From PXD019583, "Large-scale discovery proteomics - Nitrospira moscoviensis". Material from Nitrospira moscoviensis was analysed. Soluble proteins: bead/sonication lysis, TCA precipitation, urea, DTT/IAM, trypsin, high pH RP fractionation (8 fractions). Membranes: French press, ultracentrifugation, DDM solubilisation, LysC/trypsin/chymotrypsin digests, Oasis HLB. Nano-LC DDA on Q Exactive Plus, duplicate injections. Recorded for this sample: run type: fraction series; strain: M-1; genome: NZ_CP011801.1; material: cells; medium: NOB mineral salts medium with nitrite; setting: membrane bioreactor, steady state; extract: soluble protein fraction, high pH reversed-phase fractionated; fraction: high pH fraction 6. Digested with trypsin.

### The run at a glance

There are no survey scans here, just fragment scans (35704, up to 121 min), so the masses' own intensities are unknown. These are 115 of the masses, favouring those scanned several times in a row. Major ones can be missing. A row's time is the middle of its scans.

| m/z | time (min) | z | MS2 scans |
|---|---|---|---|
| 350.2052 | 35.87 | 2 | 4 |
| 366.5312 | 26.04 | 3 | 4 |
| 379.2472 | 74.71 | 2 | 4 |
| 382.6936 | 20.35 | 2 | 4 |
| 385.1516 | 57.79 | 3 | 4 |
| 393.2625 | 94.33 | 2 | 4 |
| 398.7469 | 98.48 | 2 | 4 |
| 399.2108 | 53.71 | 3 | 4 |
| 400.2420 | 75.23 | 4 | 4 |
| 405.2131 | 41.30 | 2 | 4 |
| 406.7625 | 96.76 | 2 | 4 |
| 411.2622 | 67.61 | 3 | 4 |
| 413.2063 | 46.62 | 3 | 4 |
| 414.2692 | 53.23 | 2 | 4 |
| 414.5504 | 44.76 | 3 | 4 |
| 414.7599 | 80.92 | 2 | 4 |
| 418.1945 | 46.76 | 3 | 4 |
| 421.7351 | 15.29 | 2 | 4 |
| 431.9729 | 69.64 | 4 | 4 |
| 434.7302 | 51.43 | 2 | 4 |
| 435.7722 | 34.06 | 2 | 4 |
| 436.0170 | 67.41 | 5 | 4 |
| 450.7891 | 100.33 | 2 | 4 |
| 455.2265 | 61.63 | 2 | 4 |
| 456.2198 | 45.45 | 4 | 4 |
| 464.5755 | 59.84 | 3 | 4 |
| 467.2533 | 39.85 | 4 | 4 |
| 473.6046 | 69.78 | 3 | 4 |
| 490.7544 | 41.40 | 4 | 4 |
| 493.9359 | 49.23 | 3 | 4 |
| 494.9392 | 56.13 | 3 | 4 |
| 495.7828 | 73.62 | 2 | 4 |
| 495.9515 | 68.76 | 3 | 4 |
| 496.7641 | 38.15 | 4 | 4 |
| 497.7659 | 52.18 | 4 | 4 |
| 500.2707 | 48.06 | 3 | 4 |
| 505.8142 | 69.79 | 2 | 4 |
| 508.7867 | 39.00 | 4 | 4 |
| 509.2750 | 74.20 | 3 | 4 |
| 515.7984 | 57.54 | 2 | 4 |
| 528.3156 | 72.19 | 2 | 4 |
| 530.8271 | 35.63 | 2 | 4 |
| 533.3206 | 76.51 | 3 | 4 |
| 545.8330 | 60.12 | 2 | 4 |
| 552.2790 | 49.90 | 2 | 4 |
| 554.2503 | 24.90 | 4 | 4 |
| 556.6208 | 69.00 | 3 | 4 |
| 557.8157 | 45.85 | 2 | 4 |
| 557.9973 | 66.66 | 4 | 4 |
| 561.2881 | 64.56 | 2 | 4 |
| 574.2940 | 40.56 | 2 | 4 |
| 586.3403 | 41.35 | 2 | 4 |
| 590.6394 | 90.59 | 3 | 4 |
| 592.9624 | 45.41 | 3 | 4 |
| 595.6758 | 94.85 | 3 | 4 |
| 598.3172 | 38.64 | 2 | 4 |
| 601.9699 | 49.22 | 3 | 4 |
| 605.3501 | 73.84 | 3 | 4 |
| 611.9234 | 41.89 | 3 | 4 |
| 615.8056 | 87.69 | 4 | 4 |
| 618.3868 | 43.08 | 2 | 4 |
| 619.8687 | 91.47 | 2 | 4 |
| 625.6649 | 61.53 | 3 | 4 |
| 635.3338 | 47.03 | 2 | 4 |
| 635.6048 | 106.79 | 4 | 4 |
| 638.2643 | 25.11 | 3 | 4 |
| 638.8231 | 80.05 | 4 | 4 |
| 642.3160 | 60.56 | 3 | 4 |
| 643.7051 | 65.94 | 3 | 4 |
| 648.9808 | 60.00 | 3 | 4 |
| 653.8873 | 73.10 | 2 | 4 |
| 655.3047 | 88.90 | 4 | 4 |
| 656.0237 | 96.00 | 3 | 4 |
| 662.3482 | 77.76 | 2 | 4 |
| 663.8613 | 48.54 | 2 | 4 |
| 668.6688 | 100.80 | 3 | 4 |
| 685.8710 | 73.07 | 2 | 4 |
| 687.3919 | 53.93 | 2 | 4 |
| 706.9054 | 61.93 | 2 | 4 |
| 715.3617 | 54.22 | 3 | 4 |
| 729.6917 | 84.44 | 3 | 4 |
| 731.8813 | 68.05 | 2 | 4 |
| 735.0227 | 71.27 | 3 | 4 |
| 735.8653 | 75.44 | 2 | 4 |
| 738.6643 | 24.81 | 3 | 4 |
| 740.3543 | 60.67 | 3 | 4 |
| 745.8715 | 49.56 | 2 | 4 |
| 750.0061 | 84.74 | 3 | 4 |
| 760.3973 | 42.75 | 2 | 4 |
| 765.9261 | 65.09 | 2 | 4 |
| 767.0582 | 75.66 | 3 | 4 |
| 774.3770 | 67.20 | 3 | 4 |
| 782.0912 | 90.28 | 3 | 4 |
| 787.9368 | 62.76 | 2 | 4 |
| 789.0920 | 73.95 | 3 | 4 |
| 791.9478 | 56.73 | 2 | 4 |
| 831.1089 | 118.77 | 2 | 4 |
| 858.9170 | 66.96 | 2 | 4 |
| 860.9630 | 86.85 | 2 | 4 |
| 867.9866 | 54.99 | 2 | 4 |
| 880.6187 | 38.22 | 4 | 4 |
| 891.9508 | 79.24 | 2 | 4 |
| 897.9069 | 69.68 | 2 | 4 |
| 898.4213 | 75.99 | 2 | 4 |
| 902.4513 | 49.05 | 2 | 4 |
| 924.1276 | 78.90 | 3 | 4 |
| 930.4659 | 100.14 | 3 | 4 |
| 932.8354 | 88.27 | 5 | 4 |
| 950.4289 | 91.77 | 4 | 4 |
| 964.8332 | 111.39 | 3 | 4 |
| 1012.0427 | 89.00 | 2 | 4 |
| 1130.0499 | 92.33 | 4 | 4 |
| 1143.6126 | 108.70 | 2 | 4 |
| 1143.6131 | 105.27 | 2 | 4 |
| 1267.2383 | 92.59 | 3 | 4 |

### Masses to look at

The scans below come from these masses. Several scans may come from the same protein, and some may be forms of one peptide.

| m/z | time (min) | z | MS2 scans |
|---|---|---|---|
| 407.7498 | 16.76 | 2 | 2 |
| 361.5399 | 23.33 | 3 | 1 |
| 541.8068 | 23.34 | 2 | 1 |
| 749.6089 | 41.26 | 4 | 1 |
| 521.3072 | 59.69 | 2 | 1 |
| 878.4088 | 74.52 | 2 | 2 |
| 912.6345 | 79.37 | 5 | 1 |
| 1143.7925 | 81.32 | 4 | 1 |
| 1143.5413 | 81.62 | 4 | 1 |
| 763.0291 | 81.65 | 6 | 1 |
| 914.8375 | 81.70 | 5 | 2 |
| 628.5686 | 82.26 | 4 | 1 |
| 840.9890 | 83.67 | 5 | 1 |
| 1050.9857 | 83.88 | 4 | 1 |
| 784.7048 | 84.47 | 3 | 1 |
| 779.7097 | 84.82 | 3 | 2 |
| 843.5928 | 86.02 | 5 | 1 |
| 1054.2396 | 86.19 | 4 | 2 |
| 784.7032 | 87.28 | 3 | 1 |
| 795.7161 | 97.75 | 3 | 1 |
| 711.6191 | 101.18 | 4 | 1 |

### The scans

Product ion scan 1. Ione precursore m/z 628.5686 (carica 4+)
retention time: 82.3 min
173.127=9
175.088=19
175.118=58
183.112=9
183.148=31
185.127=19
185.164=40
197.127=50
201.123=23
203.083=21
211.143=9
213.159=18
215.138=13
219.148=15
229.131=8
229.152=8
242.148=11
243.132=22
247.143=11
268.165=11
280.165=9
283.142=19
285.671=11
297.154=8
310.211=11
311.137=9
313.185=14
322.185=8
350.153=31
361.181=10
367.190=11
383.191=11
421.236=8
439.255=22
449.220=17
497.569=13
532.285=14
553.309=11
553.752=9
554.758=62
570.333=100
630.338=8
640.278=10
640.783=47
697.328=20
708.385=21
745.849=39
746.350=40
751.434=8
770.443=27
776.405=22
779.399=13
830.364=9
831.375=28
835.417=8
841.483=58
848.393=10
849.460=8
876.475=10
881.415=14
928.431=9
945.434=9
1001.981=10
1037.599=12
Matches:
1. ALQPVIEVGNPLGDYPDRSWER [0.99]
Matched peaks: 175.12 = y1, 367.19 = y5++, 848.39 = y6, 554.76 = y8++, 640.78 = y10++, 697.33 = y11++, 745.85 = y12++, 497.57 = y12+++, 831.38 = y14++, 945.43 = y16++, 1001.98 = y17++, 185.13 = b2, 313.19 = b3, 751.43 = b7, 928.43 = y7-NH3, 268.17 = int. PLG, 310.21 = int. PVI, 383.19 = int. PLGD, 439.26 = int. PVIE, 746.35 = y12++ M+1

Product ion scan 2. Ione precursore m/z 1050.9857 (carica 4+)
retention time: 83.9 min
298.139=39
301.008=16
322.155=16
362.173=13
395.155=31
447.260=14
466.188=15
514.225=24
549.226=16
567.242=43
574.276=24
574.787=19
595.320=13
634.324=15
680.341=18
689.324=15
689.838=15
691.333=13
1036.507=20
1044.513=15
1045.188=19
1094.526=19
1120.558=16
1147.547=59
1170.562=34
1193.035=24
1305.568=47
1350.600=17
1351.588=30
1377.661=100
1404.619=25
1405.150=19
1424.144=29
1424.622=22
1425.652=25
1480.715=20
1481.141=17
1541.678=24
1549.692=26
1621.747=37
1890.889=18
Matches:
1. EGPEATPYLPNAIFTTNPYC(+57.02)RPDDYGIPVTAQHHDDK selected as M+1 [0.60]
Matched peaks: 514.23 = y4, 1147.55 = y10, 574.28 = y10++, 1480.72 = y13, 1350.60 = y23++, 1424.14 = y24++, 1621.75 = y28++, 395.16 = b4-H2O, 466.19 = b5-H2O, 567.24 = b6-H2O, 298.14 = int. PEA, 362.17 = int. TPY

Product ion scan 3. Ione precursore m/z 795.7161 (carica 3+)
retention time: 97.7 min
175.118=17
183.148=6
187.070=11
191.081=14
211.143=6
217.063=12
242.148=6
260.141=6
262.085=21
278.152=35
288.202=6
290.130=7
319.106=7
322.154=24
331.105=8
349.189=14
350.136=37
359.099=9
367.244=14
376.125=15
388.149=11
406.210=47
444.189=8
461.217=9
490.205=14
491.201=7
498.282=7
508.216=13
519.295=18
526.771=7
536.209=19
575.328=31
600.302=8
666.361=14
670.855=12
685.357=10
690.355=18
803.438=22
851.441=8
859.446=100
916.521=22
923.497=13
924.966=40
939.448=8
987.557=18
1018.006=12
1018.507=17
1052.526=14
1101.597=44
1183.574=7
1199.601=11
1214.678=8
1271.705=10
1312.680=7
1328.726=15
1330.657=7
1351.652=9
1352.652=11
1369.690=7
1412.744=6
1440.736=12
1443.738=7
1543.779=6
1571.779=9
Matches:
1. ADYWMPLRPESDGSLFLGAMK selected as M+1 [0.99]
Matched peaks: 278.15 = y2, 349.19 = y3, 406.21 = y4, 519.30 = y5, 666.36 = y6, 923.50 = y9, 1351.65 = y13, 859.45 = y16++, 924.97 = y17++, 1018.01 = y18++, 187.07 = b2, 350.14 = b3, 536.21 = b4, 260.14 = y2-H2O, 508.22 = a4, 242.15 = int. LGA, 367.24 = int. PLR, 498.28 = int. MPLR, 1018.51 = y18++ M+1, 1352.65 = y13 M+1

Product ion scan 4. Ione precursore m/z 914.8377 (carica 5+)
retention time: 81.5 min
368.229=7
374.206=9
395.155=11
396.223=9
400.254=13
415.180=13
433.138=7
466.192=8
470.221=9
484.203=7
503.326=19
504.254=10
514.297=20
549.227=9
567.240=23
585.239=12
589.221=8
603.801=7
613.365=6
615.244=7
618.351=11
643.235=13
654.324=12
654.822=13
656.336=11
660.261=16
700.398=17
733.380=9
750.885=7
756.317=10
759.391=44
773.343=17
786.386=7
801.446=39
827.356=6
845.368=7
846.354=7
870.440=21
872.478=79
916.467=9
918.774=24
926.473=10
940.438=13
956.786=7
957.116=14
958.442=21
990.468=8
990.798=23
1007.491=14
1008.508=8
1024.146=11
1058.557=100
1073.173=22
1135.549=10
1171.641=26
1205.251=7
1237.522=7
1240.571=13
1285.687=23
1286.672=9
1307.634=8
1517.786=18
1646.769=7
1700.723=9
Matches:
1. EGPEATPYLPNAIFTTNPYC(+57.02)RPDDYGIPITAQHHDDKTVR [0.90]
Matched peaks: 503.33 = y4, 618.35 = y5, 733.38 = y6, 870.44 = y7, 1007.49 = y8, 504.25 = y8++, 1135.55 = y9, 603.80 = y10++, 1307.63 = y11, 654.32 = y11++, 1517.79 = y13, 759.39 = y13++, 918.77 = y23+++, 956.79 = y24+++, 990.47 = y25+++, 1024.15 = y26+++, 1073.17 = y27+++, 484.20 = b5, 845.37 = b8, 958.44 = b9, 1240.57 = b12, 750.89 = y13-NH3++, 395.16 = b4-H2O, 466.19 = b5-H2O, 567.24 = b6-H2O, 827.36 = b8-H2O, 940.44 = b9-H2O, 374.21 = int. PYL, 396.22 = int. LPNA, 656.34 = int. PYLPNA, 654.82 = y11++ M+1, 957.12 = y24+++ M+1, 990.80 = y25+++ M+1

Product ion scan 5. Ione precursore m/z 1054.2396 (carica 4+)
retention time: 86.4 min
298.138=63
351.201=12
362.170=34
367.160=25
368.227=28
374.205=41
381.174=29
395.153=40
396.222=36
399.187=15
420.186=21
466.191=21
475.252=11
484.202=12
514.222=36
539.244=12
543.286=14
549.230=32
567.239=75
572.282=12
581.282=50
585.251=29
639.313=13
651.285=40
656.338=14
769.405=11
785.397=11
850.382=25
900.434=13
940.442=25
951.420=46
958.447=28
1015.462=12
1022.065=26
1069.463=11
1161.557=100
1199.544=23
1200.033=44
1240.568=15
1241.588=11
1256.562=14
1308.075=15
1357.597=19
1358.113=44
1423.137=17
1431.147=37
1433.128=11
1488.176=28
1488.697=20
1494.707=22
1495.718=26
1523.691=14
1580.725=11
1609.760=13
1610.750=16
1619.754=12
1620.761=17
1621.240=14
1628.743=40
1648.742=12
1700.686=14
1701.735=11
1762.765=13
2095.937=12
Against scan 4, this peptide measures about 356.22 Da lighter. Recurring here: that scan's b5, b9 and b12. Moved by the same mass, divided by the ion's charge: that scan's y7 to 514.22 (y4 here), y11 to 951.42 (y8 here), y13 to 1161.56 (y10 here), y13++ to 581.28 (y10++ here).
Matches:
1. EGPEATPYLPNAIFTTNPYC(+57.02)RPDDYGIPITAQHHDDK [0.90]
Matched peaks: 514.22 = y4, 651.29 = y5, 850.38 = y7, 951.42 = y8, 1161.56 = y10, 581.28 = y10++, 1494.71 = y13, 1609.76 = y14, 1069.46 = y18++, 1199.54 = y20++, 1256.56 = y21++, 1357.60 = y23++, 1431.15 = y24++, 1628.74 = y28++, 484.20 = b5, 585.25 = b6, 958.45 = b9, 1240.57 = b12, 381.17 = y6-H2O++, 572.28 = y10-H2O++, 1619.75 = y28-H2O++, 395.15 = b4-H2O, 466.19 = b5-H2O, 567.24 = b6-H2O, 940.44 = b9-H2O, 1433.13 = b25-H2O++, 298.14 = int. PEA, 362.17 = int. TPY, 374.21 = int. PYL, 396.22 = int. LPNA, 399.19 = int. PEAT, 475.25 = int. TPYL, 543.29 = int. PNAIF, 656.34 = int. PYLPNA, 1495.72 = y13 M+1, 1610.75 = y14 M+1

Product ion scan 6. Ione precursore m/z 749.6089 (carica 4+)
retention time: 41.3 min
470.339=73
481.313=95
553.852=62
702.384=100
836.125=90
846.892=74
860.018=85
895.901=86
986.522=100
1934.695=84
Matches:
1. DSGTIKPAAIHNGEGTC(+57.02)HYFHQTINAR [0.60]
Matched peaks: 702.38 = y6, 986.52 = y8, 895.90 = y15++, 846.89 = b17-NH3++

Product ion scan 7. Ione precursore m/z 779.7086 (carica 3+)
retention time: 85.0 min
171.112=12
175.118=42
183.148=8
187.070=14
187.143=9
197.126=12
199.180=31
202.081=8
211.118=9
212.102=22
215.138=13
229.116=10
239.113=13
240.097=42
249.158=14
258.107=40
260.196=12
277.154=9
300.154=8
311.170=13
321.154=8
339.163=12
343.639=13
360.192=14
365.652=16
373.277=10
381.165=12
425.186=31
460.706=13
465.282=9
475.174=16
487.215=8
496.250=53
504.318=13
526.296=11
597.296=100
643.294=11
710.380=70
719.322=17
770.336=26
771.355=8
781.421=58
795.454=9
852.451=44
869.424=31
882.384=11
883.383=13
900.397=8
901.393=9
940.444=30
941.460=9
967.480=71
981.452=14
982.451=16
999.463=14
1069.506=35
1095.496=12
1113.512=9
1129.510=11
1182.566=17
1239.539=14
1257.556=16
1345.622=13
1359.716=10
Matches:
1. EQVGWHYVNSGIDAALTGTYR [0.99]
Matched peaks: 175.12 = y1, 496.25 = y4, 597.30 = y5, 710.38 = y6, 781.42 = y7, 852.45 = y8, 967.48 = y9, 869.42 = y16++, 258.11 = b2, 900.40 = b7, 999.46 = b8, 1113.51 = b9, 1257.56 = b11, 321.15 = y2-NH3, 240.10 = b2-H2O, 339.16 = b3-H2O, 719.32 = b6-H2O, 882.38 = b7-H2O, 981.45 = b8-H2O, 1095.50 = b9-H2O, 1239.54 = b11-H2O, 770.34 = b14-NH3++, 171.11 = int. GI, 187.07 = int. DA, 187.14 = int. LT-CO, 197.13 = int. LT-H2O, 202.08 = int. NS, 215.14 = int. LT, 229.12 = int. ID, 300.15 = int. IDA, 381.17 = int. GWH, 982.45 = b8-H2O M+1

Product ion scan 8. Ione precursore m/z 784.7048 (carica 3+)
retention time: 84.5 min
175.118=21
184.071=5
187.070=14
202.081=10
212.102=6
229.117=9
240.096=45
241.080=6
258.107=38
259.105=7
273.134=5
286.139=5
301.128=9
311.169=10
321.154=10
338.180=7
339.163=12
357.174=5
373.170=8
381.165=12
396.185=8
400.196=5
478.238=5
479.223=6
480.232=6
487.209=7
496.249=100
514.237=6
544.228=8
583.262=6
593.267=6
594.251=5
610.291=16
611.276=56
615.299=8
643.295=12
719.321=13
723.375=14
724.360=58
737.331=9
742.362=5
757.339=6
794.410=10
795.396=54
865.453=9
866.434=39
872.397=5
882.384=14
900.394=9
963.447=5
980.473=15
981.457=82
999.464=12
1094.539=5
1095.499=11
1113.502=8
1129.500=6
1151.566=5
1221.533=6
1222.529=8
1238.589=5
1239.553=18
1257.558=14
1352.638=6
Matches:
1. EQVGWHYTNSGIDAALNGTYR [0.99]
Matched peaks: 175.12 = y1, 338.18 = y2, 496.25 = y4, 610.29 = y5, 723.38 = y6, 794.41 = y7, 865.45 = y8, 980.47 = y9, 258.11 = b2, 357.17 = b3, 737.33 = b6, 900.39 = b7, 321.15 = y2-NH3, 478.24 = y4-H2O, 479.22 = y4-NH3, 593.27 = y5-NH3, 963.45 = y9-NH3, 240.10 = b2-H2O, 241.08 = b2-NH3, 339.16 = b3-H2O, 396.19 = b4-H2O, 719.32 = b6-H2O, 882.38 = b7-H2O, 872.40 = a7, 184.07 = int. NS-H2O, 187.07 = int. DA, 202.08 = int. NS, 229.12 = int. ID, 273.13 = int. HY-CO, 286.14 = int. GID, 301.13 = int. HY, 373.17 = int. SGID, 381.17 = int. GWH, 480.23 = int. VGWH, 487.21 = int. WHY, 544.23 = int. GWHY

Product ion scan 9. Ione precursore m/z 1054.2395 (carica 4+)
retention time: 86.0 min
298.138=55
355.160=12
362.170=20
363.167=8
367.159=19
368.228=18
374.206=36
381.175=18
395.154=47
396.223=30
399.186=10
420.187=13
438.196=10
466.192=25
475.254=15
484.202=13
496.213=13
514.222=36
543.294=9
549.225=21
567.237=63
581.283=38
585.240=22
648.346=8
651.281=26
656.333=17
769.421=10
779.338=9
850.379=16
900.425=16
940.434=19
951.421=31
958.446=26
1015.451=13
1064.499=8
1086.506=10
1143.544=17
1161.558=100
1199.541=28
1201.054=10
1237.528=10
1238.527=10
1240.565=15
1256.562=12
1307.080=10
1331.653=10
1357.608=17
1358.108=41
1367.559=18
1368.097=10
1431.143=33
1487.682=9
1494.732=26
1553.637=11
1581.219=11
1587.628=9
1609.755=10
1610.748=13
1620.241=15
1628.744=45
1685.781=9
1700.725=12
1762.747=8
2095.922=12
The same precursor as scan 5 and at about the same time. Shared peaks include that scan's y10++, y13, y14, y20++, y21++, y23++, y24++ and y28++.
Matches:
1. EGPEATPYLPNAIFTTNPYC(+57.02)RPDDYGIPITAQHHDDK [0.99]
Matched peaks: 514.22 = y4, 651.28 = y5, 779.34 = y6, 850.38 = y7, 951.42 = y8, 1064.50 = y9, 1161.56 = y10, 581.28 = y10++, 1331.65 = y12, 1494.73 = y13, 1609.76 = y14, 1199.54 = y20++, 1256.56 = y21++, 1307.08 = y22++, 1357.61 = y23++, 1431.14 = y24++, 1487.68 = y25++, 1628.74 = y28++, 484.20 = b5, 958.45 = b9, 1240.57 = b12, 496.21 = y4-H2O, 1143.54 = y10-H2O, 1620.24 = y28-NH3++, 395.15 = b4-H2O, 466.19 = b5-H2O, 567.24 = b6-H2O, 940.43 = b9-H2O, 1685.78 = b16-NH3, 298.14 = int. PEA, 355.16 = int. GPEA, 362.17 = int. TPY, 374.21 = int. PYL, 396.22 = int. LPNA, 399.19 = int. PEAT, 475.25 = int. TPYL, 648.35 = int. PITAQH, 656.33 = int. PYLPNA, 1358.11 = y23++ M+1, 1610.75 = y14 M+1

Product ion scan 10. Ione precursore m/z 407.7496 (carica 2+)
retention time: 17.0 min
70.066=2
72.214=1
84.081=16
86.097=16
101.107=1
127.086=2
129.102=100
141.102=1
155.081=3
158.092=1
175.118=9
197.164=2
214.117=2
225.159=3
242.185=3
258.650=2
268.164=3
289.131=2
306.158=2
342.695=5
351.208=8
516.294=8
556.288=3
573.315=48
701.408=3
Matches:
1. LKGPLMR [0.99]
Matched peaks: 175.12 = y1, 306.16 = y2, 516.29 = y4, 258.65 = y4++, 573.32 = y5, 701.41 = y6, 351.21 = y6++, 242.19 = b2, 158.09 = y1-NH3, 289.13 = y2-NH3, 556.29 = y5-NH3, 342.70 = y6-NH3++, 225.16 = b2-NH3, 127.09 = int. GP-CO, 155.08 = int. GP, 268.16 = int. GPL, 70.07 = imm(P), 84.08 = imm(K-NH3), 86.10 = imm(L/I), 101.11 = imm(K)

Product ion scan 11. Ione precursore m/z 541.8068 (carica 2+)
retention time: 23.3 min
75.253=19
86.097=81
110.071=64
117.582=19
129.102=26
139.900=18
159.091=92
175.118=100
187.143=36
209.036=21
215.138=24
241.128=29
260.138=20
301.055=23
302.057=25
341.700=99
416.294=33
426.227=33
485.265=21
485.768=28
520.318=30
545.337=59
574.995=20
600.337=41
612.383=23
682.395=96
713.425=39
Matches:
1. LTWHEIKR [0.99]
Matched peaks: 175.12 = y1, 416.29 = y3, 545.34 = y4, 682.40 = y5, 341.70 = y5++, 485.27 = y7++, 215.14 = b2, 426.23 = y6-NH3++, 187.14 = a2, 86.10 = imm(L/I), 110.07 = imm(H), 159.09 = imm(W)

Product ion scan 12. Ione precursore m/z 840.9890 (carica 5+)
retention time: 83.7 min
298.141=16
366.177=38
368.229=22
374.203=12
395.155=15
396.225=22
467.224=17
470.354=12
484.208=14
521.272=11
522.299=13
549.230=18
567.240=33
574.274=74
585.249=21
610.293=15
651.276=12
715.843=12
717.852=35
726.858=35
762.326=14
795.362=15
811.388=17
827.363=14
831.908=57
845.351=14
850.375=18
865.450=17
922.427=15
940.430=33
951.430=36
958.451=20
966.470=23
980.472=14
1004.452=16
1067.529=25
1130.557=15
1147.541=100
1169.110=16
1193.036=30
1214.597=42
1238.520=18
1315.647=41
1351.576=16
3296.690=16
Matches:
1. EGPEATPYLPNAIFTTNPYC(+57.02)RPDDYGIPVTAQHHDDK selected as M+1 [0.60]
2. EGPEATPYLPN(+0.98)AIFTTNPYC(+57.02)RPDDYGIPVTAQHHDDK [0.15]
3. EGPEATPYLPNAIFTTN(+0.98)PYC(+57.02)RPDDYGIPVTAQHHDDK [0.15]
The 1 Da shift has two readings: isotope or deamidation.
Matched peaks under the best match: 651.28 = y5, 850.38 = y7, 951.43 = y8, 1147.54 = y10, 574.27 = y10++, 795.36 = y20+++, 484.21 = b5, 585.25 = b6, 845.35 = b8, 958.45 = b9, 762.33 = y6-NH3, 395.16 = b4-H2O, 567.24 = b6-H2O, 827.36 = b8-H2O, 940.43 = b9-H2O, 298.14 = int. PEA, 374.20 = int. PYL, 396.23 = int. LPNA

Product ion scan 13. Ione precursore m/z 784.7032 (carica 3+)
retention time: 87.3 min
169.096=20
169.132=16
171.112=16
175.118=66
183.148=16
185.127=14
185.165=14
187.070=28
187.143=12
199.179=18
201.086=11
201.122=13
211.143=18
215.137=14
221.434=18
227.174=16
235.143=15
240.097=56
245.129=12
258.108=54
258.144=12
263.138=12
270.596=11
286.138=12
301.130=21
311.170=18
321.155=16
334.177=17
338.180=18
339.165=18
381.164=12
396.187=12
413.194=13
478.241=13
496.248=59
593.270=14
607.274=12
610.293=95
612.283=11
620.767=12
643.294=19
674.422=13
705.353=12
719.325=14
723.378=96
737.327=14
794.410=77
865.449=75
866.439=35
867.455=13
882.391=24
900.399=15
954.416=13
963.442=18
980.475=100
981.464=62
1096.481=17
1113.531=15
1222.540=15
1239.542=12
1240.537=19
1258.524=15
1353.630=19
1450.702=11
Same precursor as scan 8, but 3 min later. The peaks in common include scan 8's y1, y2, y4, y5, y6, y7, y8 and y9.
Matches:
1. EQVGWHYTNSGIDAALNGTYR [0.99]
Matched peaks: 175.12 = y1, 338.18 = y2, 496.25 = y4, 610.29 = y5, 723.38 = y6, 794.41 = y7, 865.45 = y8, 980.48 = y9, 258.11 = b2, 737.33 = b6, 900.40 = b7, 321.16 = y2-NH3, 478.24 = y4-H2O, 593.27 = y5-NH3, 963.44 = y9-NH3, 240.10 = b2-H2O, 339.17 = b3-H2O, 396.19 = b4-H2O, 719.33 = b6-H2O, 882.39 = b7-H2O, 171.11 = int. GI, 185.13 = int. AL, 187.07 = int. DA, 258.14 = int. SGI, 286.14 = int. GID, 301.13 = int. HY, 381.16 = int. GWH

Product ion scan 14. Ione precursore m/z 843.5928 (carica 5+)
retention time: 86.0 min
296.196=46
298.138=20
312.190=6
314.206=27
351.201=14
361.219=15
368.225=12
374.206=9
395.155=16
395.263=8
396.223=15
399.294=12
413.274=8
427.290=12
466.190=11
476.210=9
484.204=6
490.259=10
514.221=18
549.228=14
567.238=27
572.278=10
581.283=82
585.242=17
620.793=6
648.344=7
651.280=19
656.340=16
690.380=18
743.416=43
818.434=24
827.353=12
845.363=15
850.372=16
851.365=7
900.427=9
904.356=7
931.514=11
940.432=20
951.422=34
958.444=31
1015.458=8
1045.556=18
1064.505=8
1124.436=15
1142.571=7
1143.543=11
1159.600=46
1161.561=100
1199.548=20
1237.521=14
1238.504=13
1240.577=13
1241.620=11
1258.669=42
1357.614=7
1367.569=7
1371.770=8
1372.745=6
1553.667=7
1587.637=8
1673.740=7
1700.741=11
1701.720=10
The same neutral mass as scan 9, in a different charge state and at about the same time. Shared peaks include that scan's y5, y7, y8, y9, y10, y10++, y20++ and y23++.
Matches:
1. EGPEATPYLPNAIFTTNPYC(+57.02)RPDDYGIPITAQHHDDK [0.90]
Matched peaks: 514.22 = y4, 651.28 = y5, 850.37 = y7, 951.42 = y8, 476.21 = y8++, 1064.51 = y9, 1161.56 = y10, 581.28 = y10++, 1199.55 = y20++, 1357.61 = y23++, 484.20 = b5, 585.24 = b6, 845.36 = b8, 958.44 = b9, 1240.58 = b12, 1143.54 = y10-H2O, 572.28 = y10-H2O++, 395.16 = b4-H2O, 466.19 = b5-H2O, 567.24 = b6-H2O, 827.35 = b8-H2O, 940.43 = b9-H2O, 298.14 = int. PEA, 312.19 = int. PIT, 374.21 = int. PYL, 396.22 = int. LPNA, 648.34 = int. PITAQH, 656.34 = int. PYLPNA

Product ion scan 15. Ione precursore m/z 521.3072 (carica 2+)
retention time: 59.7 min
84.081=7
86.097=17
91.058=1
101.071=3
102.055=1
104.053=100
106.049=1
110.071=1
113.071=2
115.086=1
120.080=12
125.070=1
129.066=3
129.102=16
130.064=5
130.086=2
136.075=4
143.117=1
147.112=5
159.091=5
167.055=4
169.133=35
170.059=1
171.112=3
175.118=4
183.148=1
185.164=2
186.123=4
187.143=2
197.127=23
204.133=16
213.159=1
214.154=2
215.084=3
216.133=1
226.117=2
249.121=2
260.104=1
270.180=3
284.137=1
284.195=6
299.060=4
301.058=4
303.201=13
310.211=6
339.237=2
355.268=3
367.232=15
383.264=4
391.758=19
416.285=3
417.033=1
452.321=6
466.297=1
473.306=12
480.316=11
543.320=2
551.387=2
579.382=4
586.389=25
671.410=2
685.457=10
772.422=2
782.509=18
Matches:
1. AGMPVLGIVGK [0.99]
Matched peaks: 147.11 = y1, 204.13 = y2, 303.20 = y3, 416.29 = y4, 473.31 = y5, 586.39 = y6, 685.46 = y7, 782.51 = y8, 391.76 = y8++, 129.07 = b2, 260.10 = b3, 129.10 = y1-H2O, 130.09 = y1-NH3, 186.12 = y2-H2O, 101.07 = a2, 143.12 = int. LG-CO, 169.13 = int. PV-CO, 171.11 = int. LG, 185.16 = int. VL-CO, 197.13 = int. PV, 213.16 = int. VL, 270.18 = int. VLG, 284.20 = int. LGI, 310.21 = int. PVL, 367.23 = int. PVLG, 383.26 = int. VLGI, 480.32 = int. PVLGI, 579.38 = int. PVLGIV, 84.08 = imm(K-NH3), 86.10 = imm(L/I), 104.05 = imm(M)

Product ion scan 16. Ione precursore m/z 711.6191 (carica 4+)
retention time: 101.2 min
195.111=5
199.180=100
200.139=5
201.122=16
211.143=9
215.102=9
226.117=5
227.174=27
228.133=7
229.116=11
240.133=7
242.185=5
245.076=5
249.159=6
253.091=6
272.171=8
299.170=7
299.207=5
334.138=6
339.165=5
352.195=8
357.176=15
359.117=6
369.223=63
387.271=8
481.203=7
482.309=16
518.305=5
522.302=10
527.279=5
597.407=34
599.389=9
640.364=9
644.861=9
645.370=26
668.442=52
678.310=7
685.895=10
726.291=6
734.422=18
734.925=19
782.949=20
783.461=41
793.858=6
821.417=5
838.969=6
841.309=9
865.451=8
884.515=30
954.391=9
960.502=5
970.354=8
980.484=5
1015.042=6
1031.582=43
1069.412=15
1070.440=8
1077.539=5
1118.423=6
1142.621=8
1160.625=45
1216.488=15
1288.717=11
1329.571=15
Matches:
1. IIVDENMHDIDFLKEFTDAPILVR [0.90]
Matched peaks: 387.27 = y3, 597.41 = y5, 299.21 = y5++, 668.44 = y6, 783.46 = y7, 884.52 = y8, 1031.58 = y9, 1160.63 = y10, 1288.72 = y11, 644.86 = y11++, 1015.04 = y17++, 227.17 = b2, 980.48 = b16++, 1142.62 = y10-H2O, 199.18 = a2, 201.12 = int. DI-CO, 211.14 = int. PI, 215.10 = int. VD, 229.12 = int. DI, 242.19 = int. LK, 245.08 = int. DE, 253.09 = int. HD, 359.12 = int. DEN, 481.20 = int. HDID

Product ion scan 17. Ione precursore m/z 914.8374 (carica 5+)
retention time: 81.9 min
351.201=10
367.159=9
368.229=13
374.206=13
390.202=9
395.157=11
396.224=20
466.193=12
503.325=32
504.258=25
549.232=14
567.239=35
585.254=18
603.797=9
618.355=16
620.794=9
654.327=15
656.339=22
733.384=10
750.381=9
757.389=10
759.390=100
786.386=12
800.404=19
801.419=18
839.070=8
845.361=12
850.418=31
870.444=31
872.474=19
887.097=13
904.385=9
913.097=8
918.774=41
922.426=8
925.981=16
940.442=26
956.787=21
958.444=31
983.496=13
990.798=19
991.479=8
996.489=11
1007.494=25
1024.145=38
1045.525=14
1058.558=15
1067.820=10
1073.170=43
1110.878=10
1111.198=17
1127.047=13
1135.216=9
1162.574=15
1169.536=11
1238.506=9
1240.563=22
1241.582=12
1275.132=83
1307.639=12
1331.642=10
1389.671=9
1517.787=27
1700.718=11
Same precursor as scan 4 and at about the same time. Recurring here: that scan's y11, y11++, y13, y13++, y23+++, y24+++, y26+++ and y27+++.
Matches:
1. EGPEATPYLPNAIFTTNPYC(+57.02)RPDDYGIPITAQHHDDKTVR [0.90]
Matched peaks: 503.33 = y4, 618.36 = y5, 733.38 = y6, 870.44 = y7, 1007.49 = y8, 504.26 = y8++, 603.80 = y10++, 1307.64 = y11, 654.33 = y11++, 1517.79 = y13, 759.39 = y13++, 925.98 = y16++, 983.50 = y17++, 918.77 = y23+++, 956.79 = y24+++, 1024.15 = y26+++, 1073.17 = y27+++, 1110.88 = y28+++, 585.25 = b6, 845.36 = b8, 958.44 = b9, 1169.54 = b11, 1240.56 = b12, 750.38 = y13-H2O++, 395.16 = b4-H2O, 466.19 = b5-H2O, 567.24 = b6-H2O, 940.44 = b9-H2O, 374.21 = int. PYL, 396.22 = int. LPNA, 656.34 = int. PYLPNA

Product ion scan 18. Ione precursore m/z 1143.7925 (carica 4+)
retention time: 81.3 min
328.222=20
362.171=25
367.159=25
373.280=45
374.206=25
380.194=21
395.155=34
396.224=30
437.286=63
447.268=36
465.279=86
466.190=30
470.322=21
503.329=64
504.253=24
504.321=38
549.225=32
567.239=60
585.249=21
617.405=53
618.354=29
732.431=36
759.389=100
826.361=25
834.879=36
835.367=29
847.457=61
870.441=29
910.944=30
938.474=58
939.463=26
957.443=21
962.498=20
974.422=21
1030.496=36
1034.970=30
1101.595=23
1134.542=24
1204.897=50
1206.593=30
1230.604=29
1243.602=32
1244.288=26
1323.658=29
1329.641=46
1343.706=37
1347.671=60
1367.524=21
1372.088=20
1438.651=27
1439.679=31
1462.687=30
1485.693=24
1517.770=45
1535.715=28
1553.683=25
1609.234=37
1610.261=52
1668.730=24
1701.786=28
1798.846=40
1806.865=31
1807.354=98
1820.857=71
Matches:
1. EGPEATPYLPNAIFTTNPYC(+57.02)RPDDYGIPITAQHHDDKTVR selected as M+2 [0.45]
2. EGPEATPYLPN(+0.98)AIFTTNPYC(+57.02)RPDDYGIPITAQHHDDKTVR selected as M+1 [0.30]
3. EGPEATPYLPNAIFTTN(+0.98)PYC(+57.02)RPDDYGIPITAQHHDDKTVR selected as M+1 [0.15]
The 1 Da shift has two readings: isotope or deamidation.
Matched peaks under the best match: 503.33 = y4, 618.35 = y5, 870.44 = y7, 504.25 = y8++, 1206.59 = y10, 1517.77 = y13, 759.39 = y13++, 1535.72 = y26++, 1609.23 = y27++, 1134.54 = y29+++, 1806.87 = y31++, 1204.90 = y31+++, 585.25 = b6, 395.16 = b4-H2O, 466.19 = b5-H2O, 567.24 = b6-H2O, 1798.85 = b17-H2O, 362.17 = int. TPY, 374.21 = int. PYL, 396.22 = int. LPNA, 1807.35 = y31++ M+1

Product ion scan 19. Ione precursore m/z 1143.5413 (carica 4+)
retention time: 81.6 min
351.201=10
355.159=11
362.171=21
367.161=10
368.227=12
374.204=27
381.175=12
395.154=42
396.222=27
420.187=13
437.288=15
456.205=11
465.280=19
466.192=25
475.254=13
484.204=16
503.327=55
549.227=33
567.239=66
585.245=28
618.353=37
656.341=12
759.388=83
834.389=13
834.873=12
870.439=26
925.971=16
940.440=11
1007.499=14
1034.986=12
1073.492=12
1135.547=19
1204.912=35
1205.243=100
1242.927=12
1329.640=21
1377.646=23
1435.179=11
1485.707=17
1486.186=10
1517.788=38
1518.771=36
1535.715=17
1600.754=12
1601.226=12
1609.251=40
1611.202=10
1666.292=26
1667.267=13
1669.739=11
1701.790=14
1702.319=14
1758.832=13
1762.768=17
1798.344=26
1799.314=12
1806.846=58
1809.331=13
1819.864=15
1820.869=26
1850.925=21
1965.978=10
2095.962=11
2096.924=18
Matches:
1. EGPEATPYLPNAIFTTNPYC(+57.02)RPDDYGIPITAQHHDDKTVR selected as M+1 [0.60]
2. EGPEATPYLPN(+0.98)AIFTTNPYC(+57.02)RPDDYGIPITAQHHDDKTVR [0.15]
3. EGPEATPYLPNAIFTTN(+0.98)PYC(+57.02)RPDDYGIPITAQHHDDKTVR [0.05]
Matched peaks under the best match: 503.33 = y4, 618.35 = y5, 870.44 = y7, 1007.50 = y8, 1135.55 = y9, 1517.79 = y13, 759.39 = y13++, 1850.93 = y16, 925.97 = y16++, 1965.98 = y17, 1377.65 = y23++, 1535.72 = y26++, 1609.25 = y27++, 1806.85 = y31++, 1204.91 = y31+++, 484.20 = b5, 585.25 = b6, 1600.75 = y27-NH3++, 1798.34 = y31-NH3++, 395.15 = b4-H2O, 466.19 = b5-H2O, 567.24 = b6-H2O, 940.44 = b9-H2O, 456.21 = a5, 355.16 = int. GPEA, 362.17 = int. TPY, 374.20 = int. PYL, 396.22 = int. LPNA, 475.25 = int. TPYL, 1205.24 = y31+++ M+1

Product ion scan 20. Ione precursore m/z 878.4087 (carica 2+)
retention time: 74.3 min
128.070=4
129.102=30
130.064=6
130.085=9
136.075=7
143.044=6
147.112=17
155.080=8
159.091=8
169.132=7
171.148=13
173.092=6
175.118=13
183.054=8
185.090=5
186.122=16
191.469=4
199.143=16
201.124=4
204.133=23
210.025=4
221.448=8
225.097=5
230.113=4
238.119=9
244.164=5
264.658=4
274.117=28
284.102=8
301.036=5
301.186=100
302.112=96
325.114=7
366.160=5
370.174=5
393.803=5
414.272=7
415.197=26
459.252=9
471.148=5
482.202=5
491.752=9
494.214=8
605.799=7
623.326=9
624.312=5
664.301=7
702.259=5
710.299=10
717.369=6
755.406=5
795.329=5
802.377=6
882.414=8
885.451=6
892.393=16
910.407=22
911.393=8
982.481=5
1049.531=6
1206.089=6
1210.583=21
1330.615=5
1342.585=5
Matches:
1. (+27.99)-SWLMPMHQTDSLPGK [0.75]
2. S(+27.99)WLMPMHQTDSLPGK [0.15]
The site of the modification is ambiguous.
Matched peaks under the best match: 147.11 = y1, 204.13 = y2, 301.19 = y3, 414.27 = y4, 717.37 = y7, 982.48 = y9, 491.75 = y9++, 1210.58 = y11, 605.80 = y11++, 302.11 = b2, 415.20 = b3, 911.39 = b7, 129.10 = y1-H2O, 130.09 = y1-NH3, 186.12 = y2-H2O, 284.10 = b2-H2O, 274.12 = a2, 155.08 = int. PG, 201.12 = int. SL, 230.11 = int. QT, 366.16 = int. PMH, 494.21 = int. PMHQ, 159.09 = imm(W)

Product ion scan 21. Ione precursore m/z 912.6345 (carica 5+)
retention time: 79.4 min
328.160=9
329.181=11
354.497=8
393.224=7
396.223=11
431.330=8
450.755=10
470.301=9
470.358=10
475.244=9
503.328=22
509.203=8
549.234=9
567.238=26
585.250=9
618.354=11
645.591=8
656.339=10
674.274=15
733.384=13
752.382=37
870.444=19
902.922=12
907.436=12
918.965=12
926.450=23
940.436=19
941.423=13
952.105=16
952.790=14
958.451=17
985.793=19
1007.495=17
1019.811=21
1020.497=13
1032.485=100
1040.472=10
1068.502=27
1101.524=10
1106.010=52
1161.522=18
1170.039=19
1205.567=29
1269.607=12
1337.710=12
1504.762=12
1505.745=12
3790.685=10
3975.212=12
Matches:
1. EGPEATPYLPNAIFTTNPYC(+57.02)RPDDYGIPVTAQHHDDKTVR selected as M+3 [0.75]
2. EGPEATPYLPN(+0.98)AIFTTNPYC(+57.02)RPDDYGIPVTAQHHDDKTVR selected as M+2 [0.05]
3. EGPEATPYLPNAIFTTN(+0.98)PYC(+57.02)RPDDYGIPVTAQHHDDKTVR selected as M+2 [0.05]
The 1 Da shift has two readings: isotope or deamidation.
Matched peaks under the best match: 503.33 = y4, 618.35 = y5, 733.38 = y6, 870.44 = y7, 1007.50 = y8, 752.38 = y13++, 918.97 = y16++, 952.11 = y24+++, 985.79 = y25+++, 1068.50 = y27+++, 585.25 = b6, 958.45 = b9, 567.24 = b6-H2O, 940.44 = b9-H2O, 396.22 = int. LPNA, 656.34 = int. PYLPNA

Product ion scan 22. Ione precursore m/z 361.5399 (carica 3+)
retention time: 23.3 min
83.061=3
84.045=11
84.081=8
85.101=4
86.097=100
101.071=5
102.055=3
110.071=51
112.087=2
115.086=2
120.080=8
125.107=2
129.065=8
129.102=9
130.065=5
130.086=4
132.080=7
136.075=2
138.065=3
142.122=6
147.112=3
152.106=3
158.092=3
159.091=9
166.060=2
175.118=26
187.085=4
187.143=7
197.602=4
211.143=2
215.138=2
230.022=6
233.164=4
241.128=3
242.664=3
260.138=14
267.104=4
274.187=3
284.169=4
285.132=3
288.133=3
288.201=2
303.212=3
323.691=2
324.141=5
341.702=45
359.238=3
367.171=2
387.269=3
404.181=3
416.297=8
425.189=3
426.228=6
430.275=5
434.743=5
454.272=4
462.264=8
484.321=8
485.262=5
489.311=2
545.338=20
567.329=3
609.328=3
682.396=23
Same neutral mass as scan 11, at another charge and at about the same time. Shared peaks include scan 11's b2, y1, y3, y4, y5, y5++ and y7++.
Matches:
1. LTWHEIKR [0.99]
Matched peaks: 175.12 = y1, 303.21 = y2, 416.30 = y3, 545.34 = y4, 682.40 = y5, 341.70 = y5++, 434.74 = y6++, 485.26 = y7++, 215.14 = b2, 158.09 = y1-NH3, 426.23 = y6-NH3++, 187.14 = a2, 260.14 = int. TW-CO, 288.13 = int. TW, 324.14 = int. WH, 425.19 = int. TWH, 84.05 = imm(E-H2O), 84.08 = imm(K-NH3), 86.10 = imm(L/I), 102.06 = imm(E), 110.07 = imm(H), 112.09 = imm(R-NH3), 159.09 = imm(W)

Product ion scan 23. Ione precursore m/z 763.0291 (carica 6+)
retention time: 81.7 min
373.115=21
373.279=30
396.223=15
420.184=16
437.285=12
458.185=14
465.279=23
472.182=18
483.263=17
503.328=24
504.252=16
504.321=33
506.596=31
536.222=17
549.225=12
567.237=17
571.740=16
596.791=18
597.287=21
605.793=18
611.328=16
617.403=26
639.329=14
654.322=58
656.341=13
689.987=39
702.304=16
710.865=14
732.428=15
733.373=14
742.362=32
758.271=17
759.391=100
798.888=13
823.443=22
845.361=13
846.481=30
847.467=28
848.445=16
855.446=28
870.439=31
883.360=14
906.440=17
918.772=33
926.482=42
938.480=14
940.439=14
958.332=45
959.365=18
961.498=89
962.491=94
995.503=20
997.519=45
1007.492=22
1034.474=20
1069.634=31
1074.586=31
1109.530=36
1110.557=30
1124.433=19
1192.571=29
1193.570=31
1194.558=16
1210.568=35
Matches:
1. EGPEATPYLPNAIFTTN(+0.98)PYC(+57.02)RPDDYGIPITAQHHDDKTVR selected as M+2 [0.25]
2. EGPEATPYLPN(+0.98)AIFTTNPYC(+57.02)RPDDYGIPITAQHHDDKTVR selected as M+2 [0.25]
3. EGPEATPYLPNAIFTTNPYC(+57.02)RPDDYGIPITAQHHDDKTVR selected as M+3 [0.05]
The 1 Da shift has two readings: isotope or deamidation.
Matched peaks under the best match: 503.33 = y4, 733.37 = y6, 870.44 = y7, 1007.49 = y8, 504.25 = y8++, 654.32 = y11++, 710.87 = y12++, 759.39 = y13++, 506.60 = y13+++, 918.77 = y23+++, 845.36 = b8, 567.24 = b6-H2O, 940.44 = b9-H2O, 396.22 = int. LPNA, 656.34 = int. PYLPNA

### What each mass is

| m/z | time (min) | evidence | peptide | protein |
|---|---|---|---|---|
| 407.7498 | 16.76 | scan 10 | LKGPLMR | Putative Nitrite oxidoreductase, alpha subunit (A0A0K2GJY5) |
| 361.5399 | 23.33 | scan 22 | LTWHEIKR | a variant or close relative of Putative Nitrite oxidoreductase, alpha subunit (A0A0K2GJY5) |
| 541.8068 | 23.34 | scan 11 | LTWHEIKR | a variant or close relative of Putative Nitrite oxidoreductase, alpha subunit (A0A0K2GJY5) |
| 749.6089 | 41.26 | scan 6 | DSGTIKPAAIHNGEGTC(+57.02)HYFHQTINAR (uncertain) | a variant or close relative of Putative Nitrite oxidoreductase, alpha subunit (A0A0K2GJY5), if the peptide is right |
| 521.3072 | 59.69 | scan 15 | AGMPVLGIVGK | a variant or close relative of Putative Nitrite oxidoreductase, alpha subunit (A0A0K2GJY5) |
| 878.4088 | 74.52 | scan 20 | (+27.99)-SWLMPMHQTDSLPGK (site uncertain) | a variant or close relative of Putative Nitrite oxidoreductase, alpha subunit (A0A0K2GJY5) |
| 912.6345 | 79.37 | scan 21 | EGPEATPYLPNAIFTTNPYC(+57.02)RPDDYGIPVTAQHHDDKTVR selected as M+3 (uncertain) | a variant or close relative of Putative Nitrite oxidoreductase, alpha subunit (A0A0K2GJY5) |
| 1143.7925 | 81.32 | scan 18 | EGPEATPYLPNAIFTTNPYC(+57.02)RPDDYGIPITAQHHDDKTVR selected as M+2 (uncertain) | a variant or close relative of Putative Nitrite oxidoreductase, alpha subunit (A0A0K2GJY5) |
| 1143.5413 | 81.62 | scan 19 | EGPEATPYLPNAIFTTNPYC(+57.02)RPDDYGIPITAQHHDDKTVR selected as M+1 (modification uncertain) | a variant or close relative of Putative Nitrite oxidoreductase, alpha subunit (A0A0K2GJY5) |
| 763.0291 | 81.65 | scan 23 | EGPEATPYLPNAIFTTN(+0.98)PYC(+57.02)RPDDYGIPITAQHHDDKTVR selected as M+2 (only a guess) | a variant or close relative of Putative Nitrite oxidoreductase, alpha subunit (A0A0K2GJY5), if the peptide is right |
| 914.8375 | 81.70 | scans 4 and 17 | EGPEATPYLPNAIFTTNPYC(+57.02)RPDDYGIPITAQHHDDKTVR | a variant or close relative of Putative Nitrite oxidoreductase, alpha subunit (A0A0K2GJY5) |
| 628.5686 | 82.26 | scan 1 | ALQPVIEVGNPLGDYPDRSWER | Putative Nitrite oxidoreductase, alpha subunit (A0A0K2GJY5) |
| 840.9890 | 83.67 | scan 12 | EGPEATPYLPNAIFTTNPYC(+57.02)RPDDYGIPVTAQHHDDK selected as M+1 (uncertain) | a variant or close relative of Putative Nitrite oxidoreductase, alpha subunit (A0A0K2GJY5) |
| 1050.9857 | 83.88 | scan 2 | EGPEATPYLPNAIFTTNPYC(+57.02)RPDDYGIPVTAQHHDDK selected as M+1 (uncertain) | a variant or close relative of Putative Nitrite oxidoreductase, alpha subunit (A0A0K2GJY5), if the peptide is right |
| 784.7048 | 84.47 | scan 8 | EQVGWHYTNSGIDAALNGTYR | a variant or close relative of Putative Nitrite oxidoreductase, alpha subunit (A0A0K2GJY5) |
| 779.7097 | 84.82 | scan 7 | EQVGWHYVNSGIDAALTGTYR | a variant or close relative of Putative Nitrite oxidoreductase, alpha subunit (A0A0K2GJY5) |
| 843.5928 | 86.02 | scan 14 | EGPEATPYLPNAIFTTNPYC(+57.02)RPDDYGIPITAQHHDDK | a variant or close relative of Putative Nitrite oxidoreductase, alpha subunit (A0A0K2GJY5) |
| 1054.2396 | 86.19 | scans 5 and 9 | EGPEATPYLPNAIFTTNPYC(+57.02)RPDDYGIPITAQHHDDK | a variant or close relative of Putative Nitrite oxidoreductase, alpha subunit (A0A0K2GJY5) |
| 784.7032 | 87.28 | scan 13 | EQVGWHYTNSGIDAALNGTYR | a variant or close relative of Putative Nitrite oxidoreductase, alpha subunit (A0A0K2GJY5) |
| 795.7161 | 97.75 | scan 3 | ADYWMPLRPESDGSLFLGAMK selected as M+1 | a variant or close relative of Putative Nitrite oxidoreductase, alpha subunit (A0A0K2GJY5) |
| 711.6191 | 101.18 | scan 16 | IIVDENMHDIDFLKEFTDAPILVR | a variant or close relative of Putative Nitrite oxidoreductase, alpha subunit (A0A0K2GJY5) |

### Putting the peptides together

- Scans 1, 3, 4, 5, 7, 8, 9, 10, 11, 12, 13, 14, 15, 16, 17, 18, 19, 20, 21 and 22: 13 peptides of Putative Nitrite oxidoreductase, alpha subunit (NITMOv2_4538, A0A0K2GJY5) or of its close relatives. Scans 2, 6 and 23 may belong here too.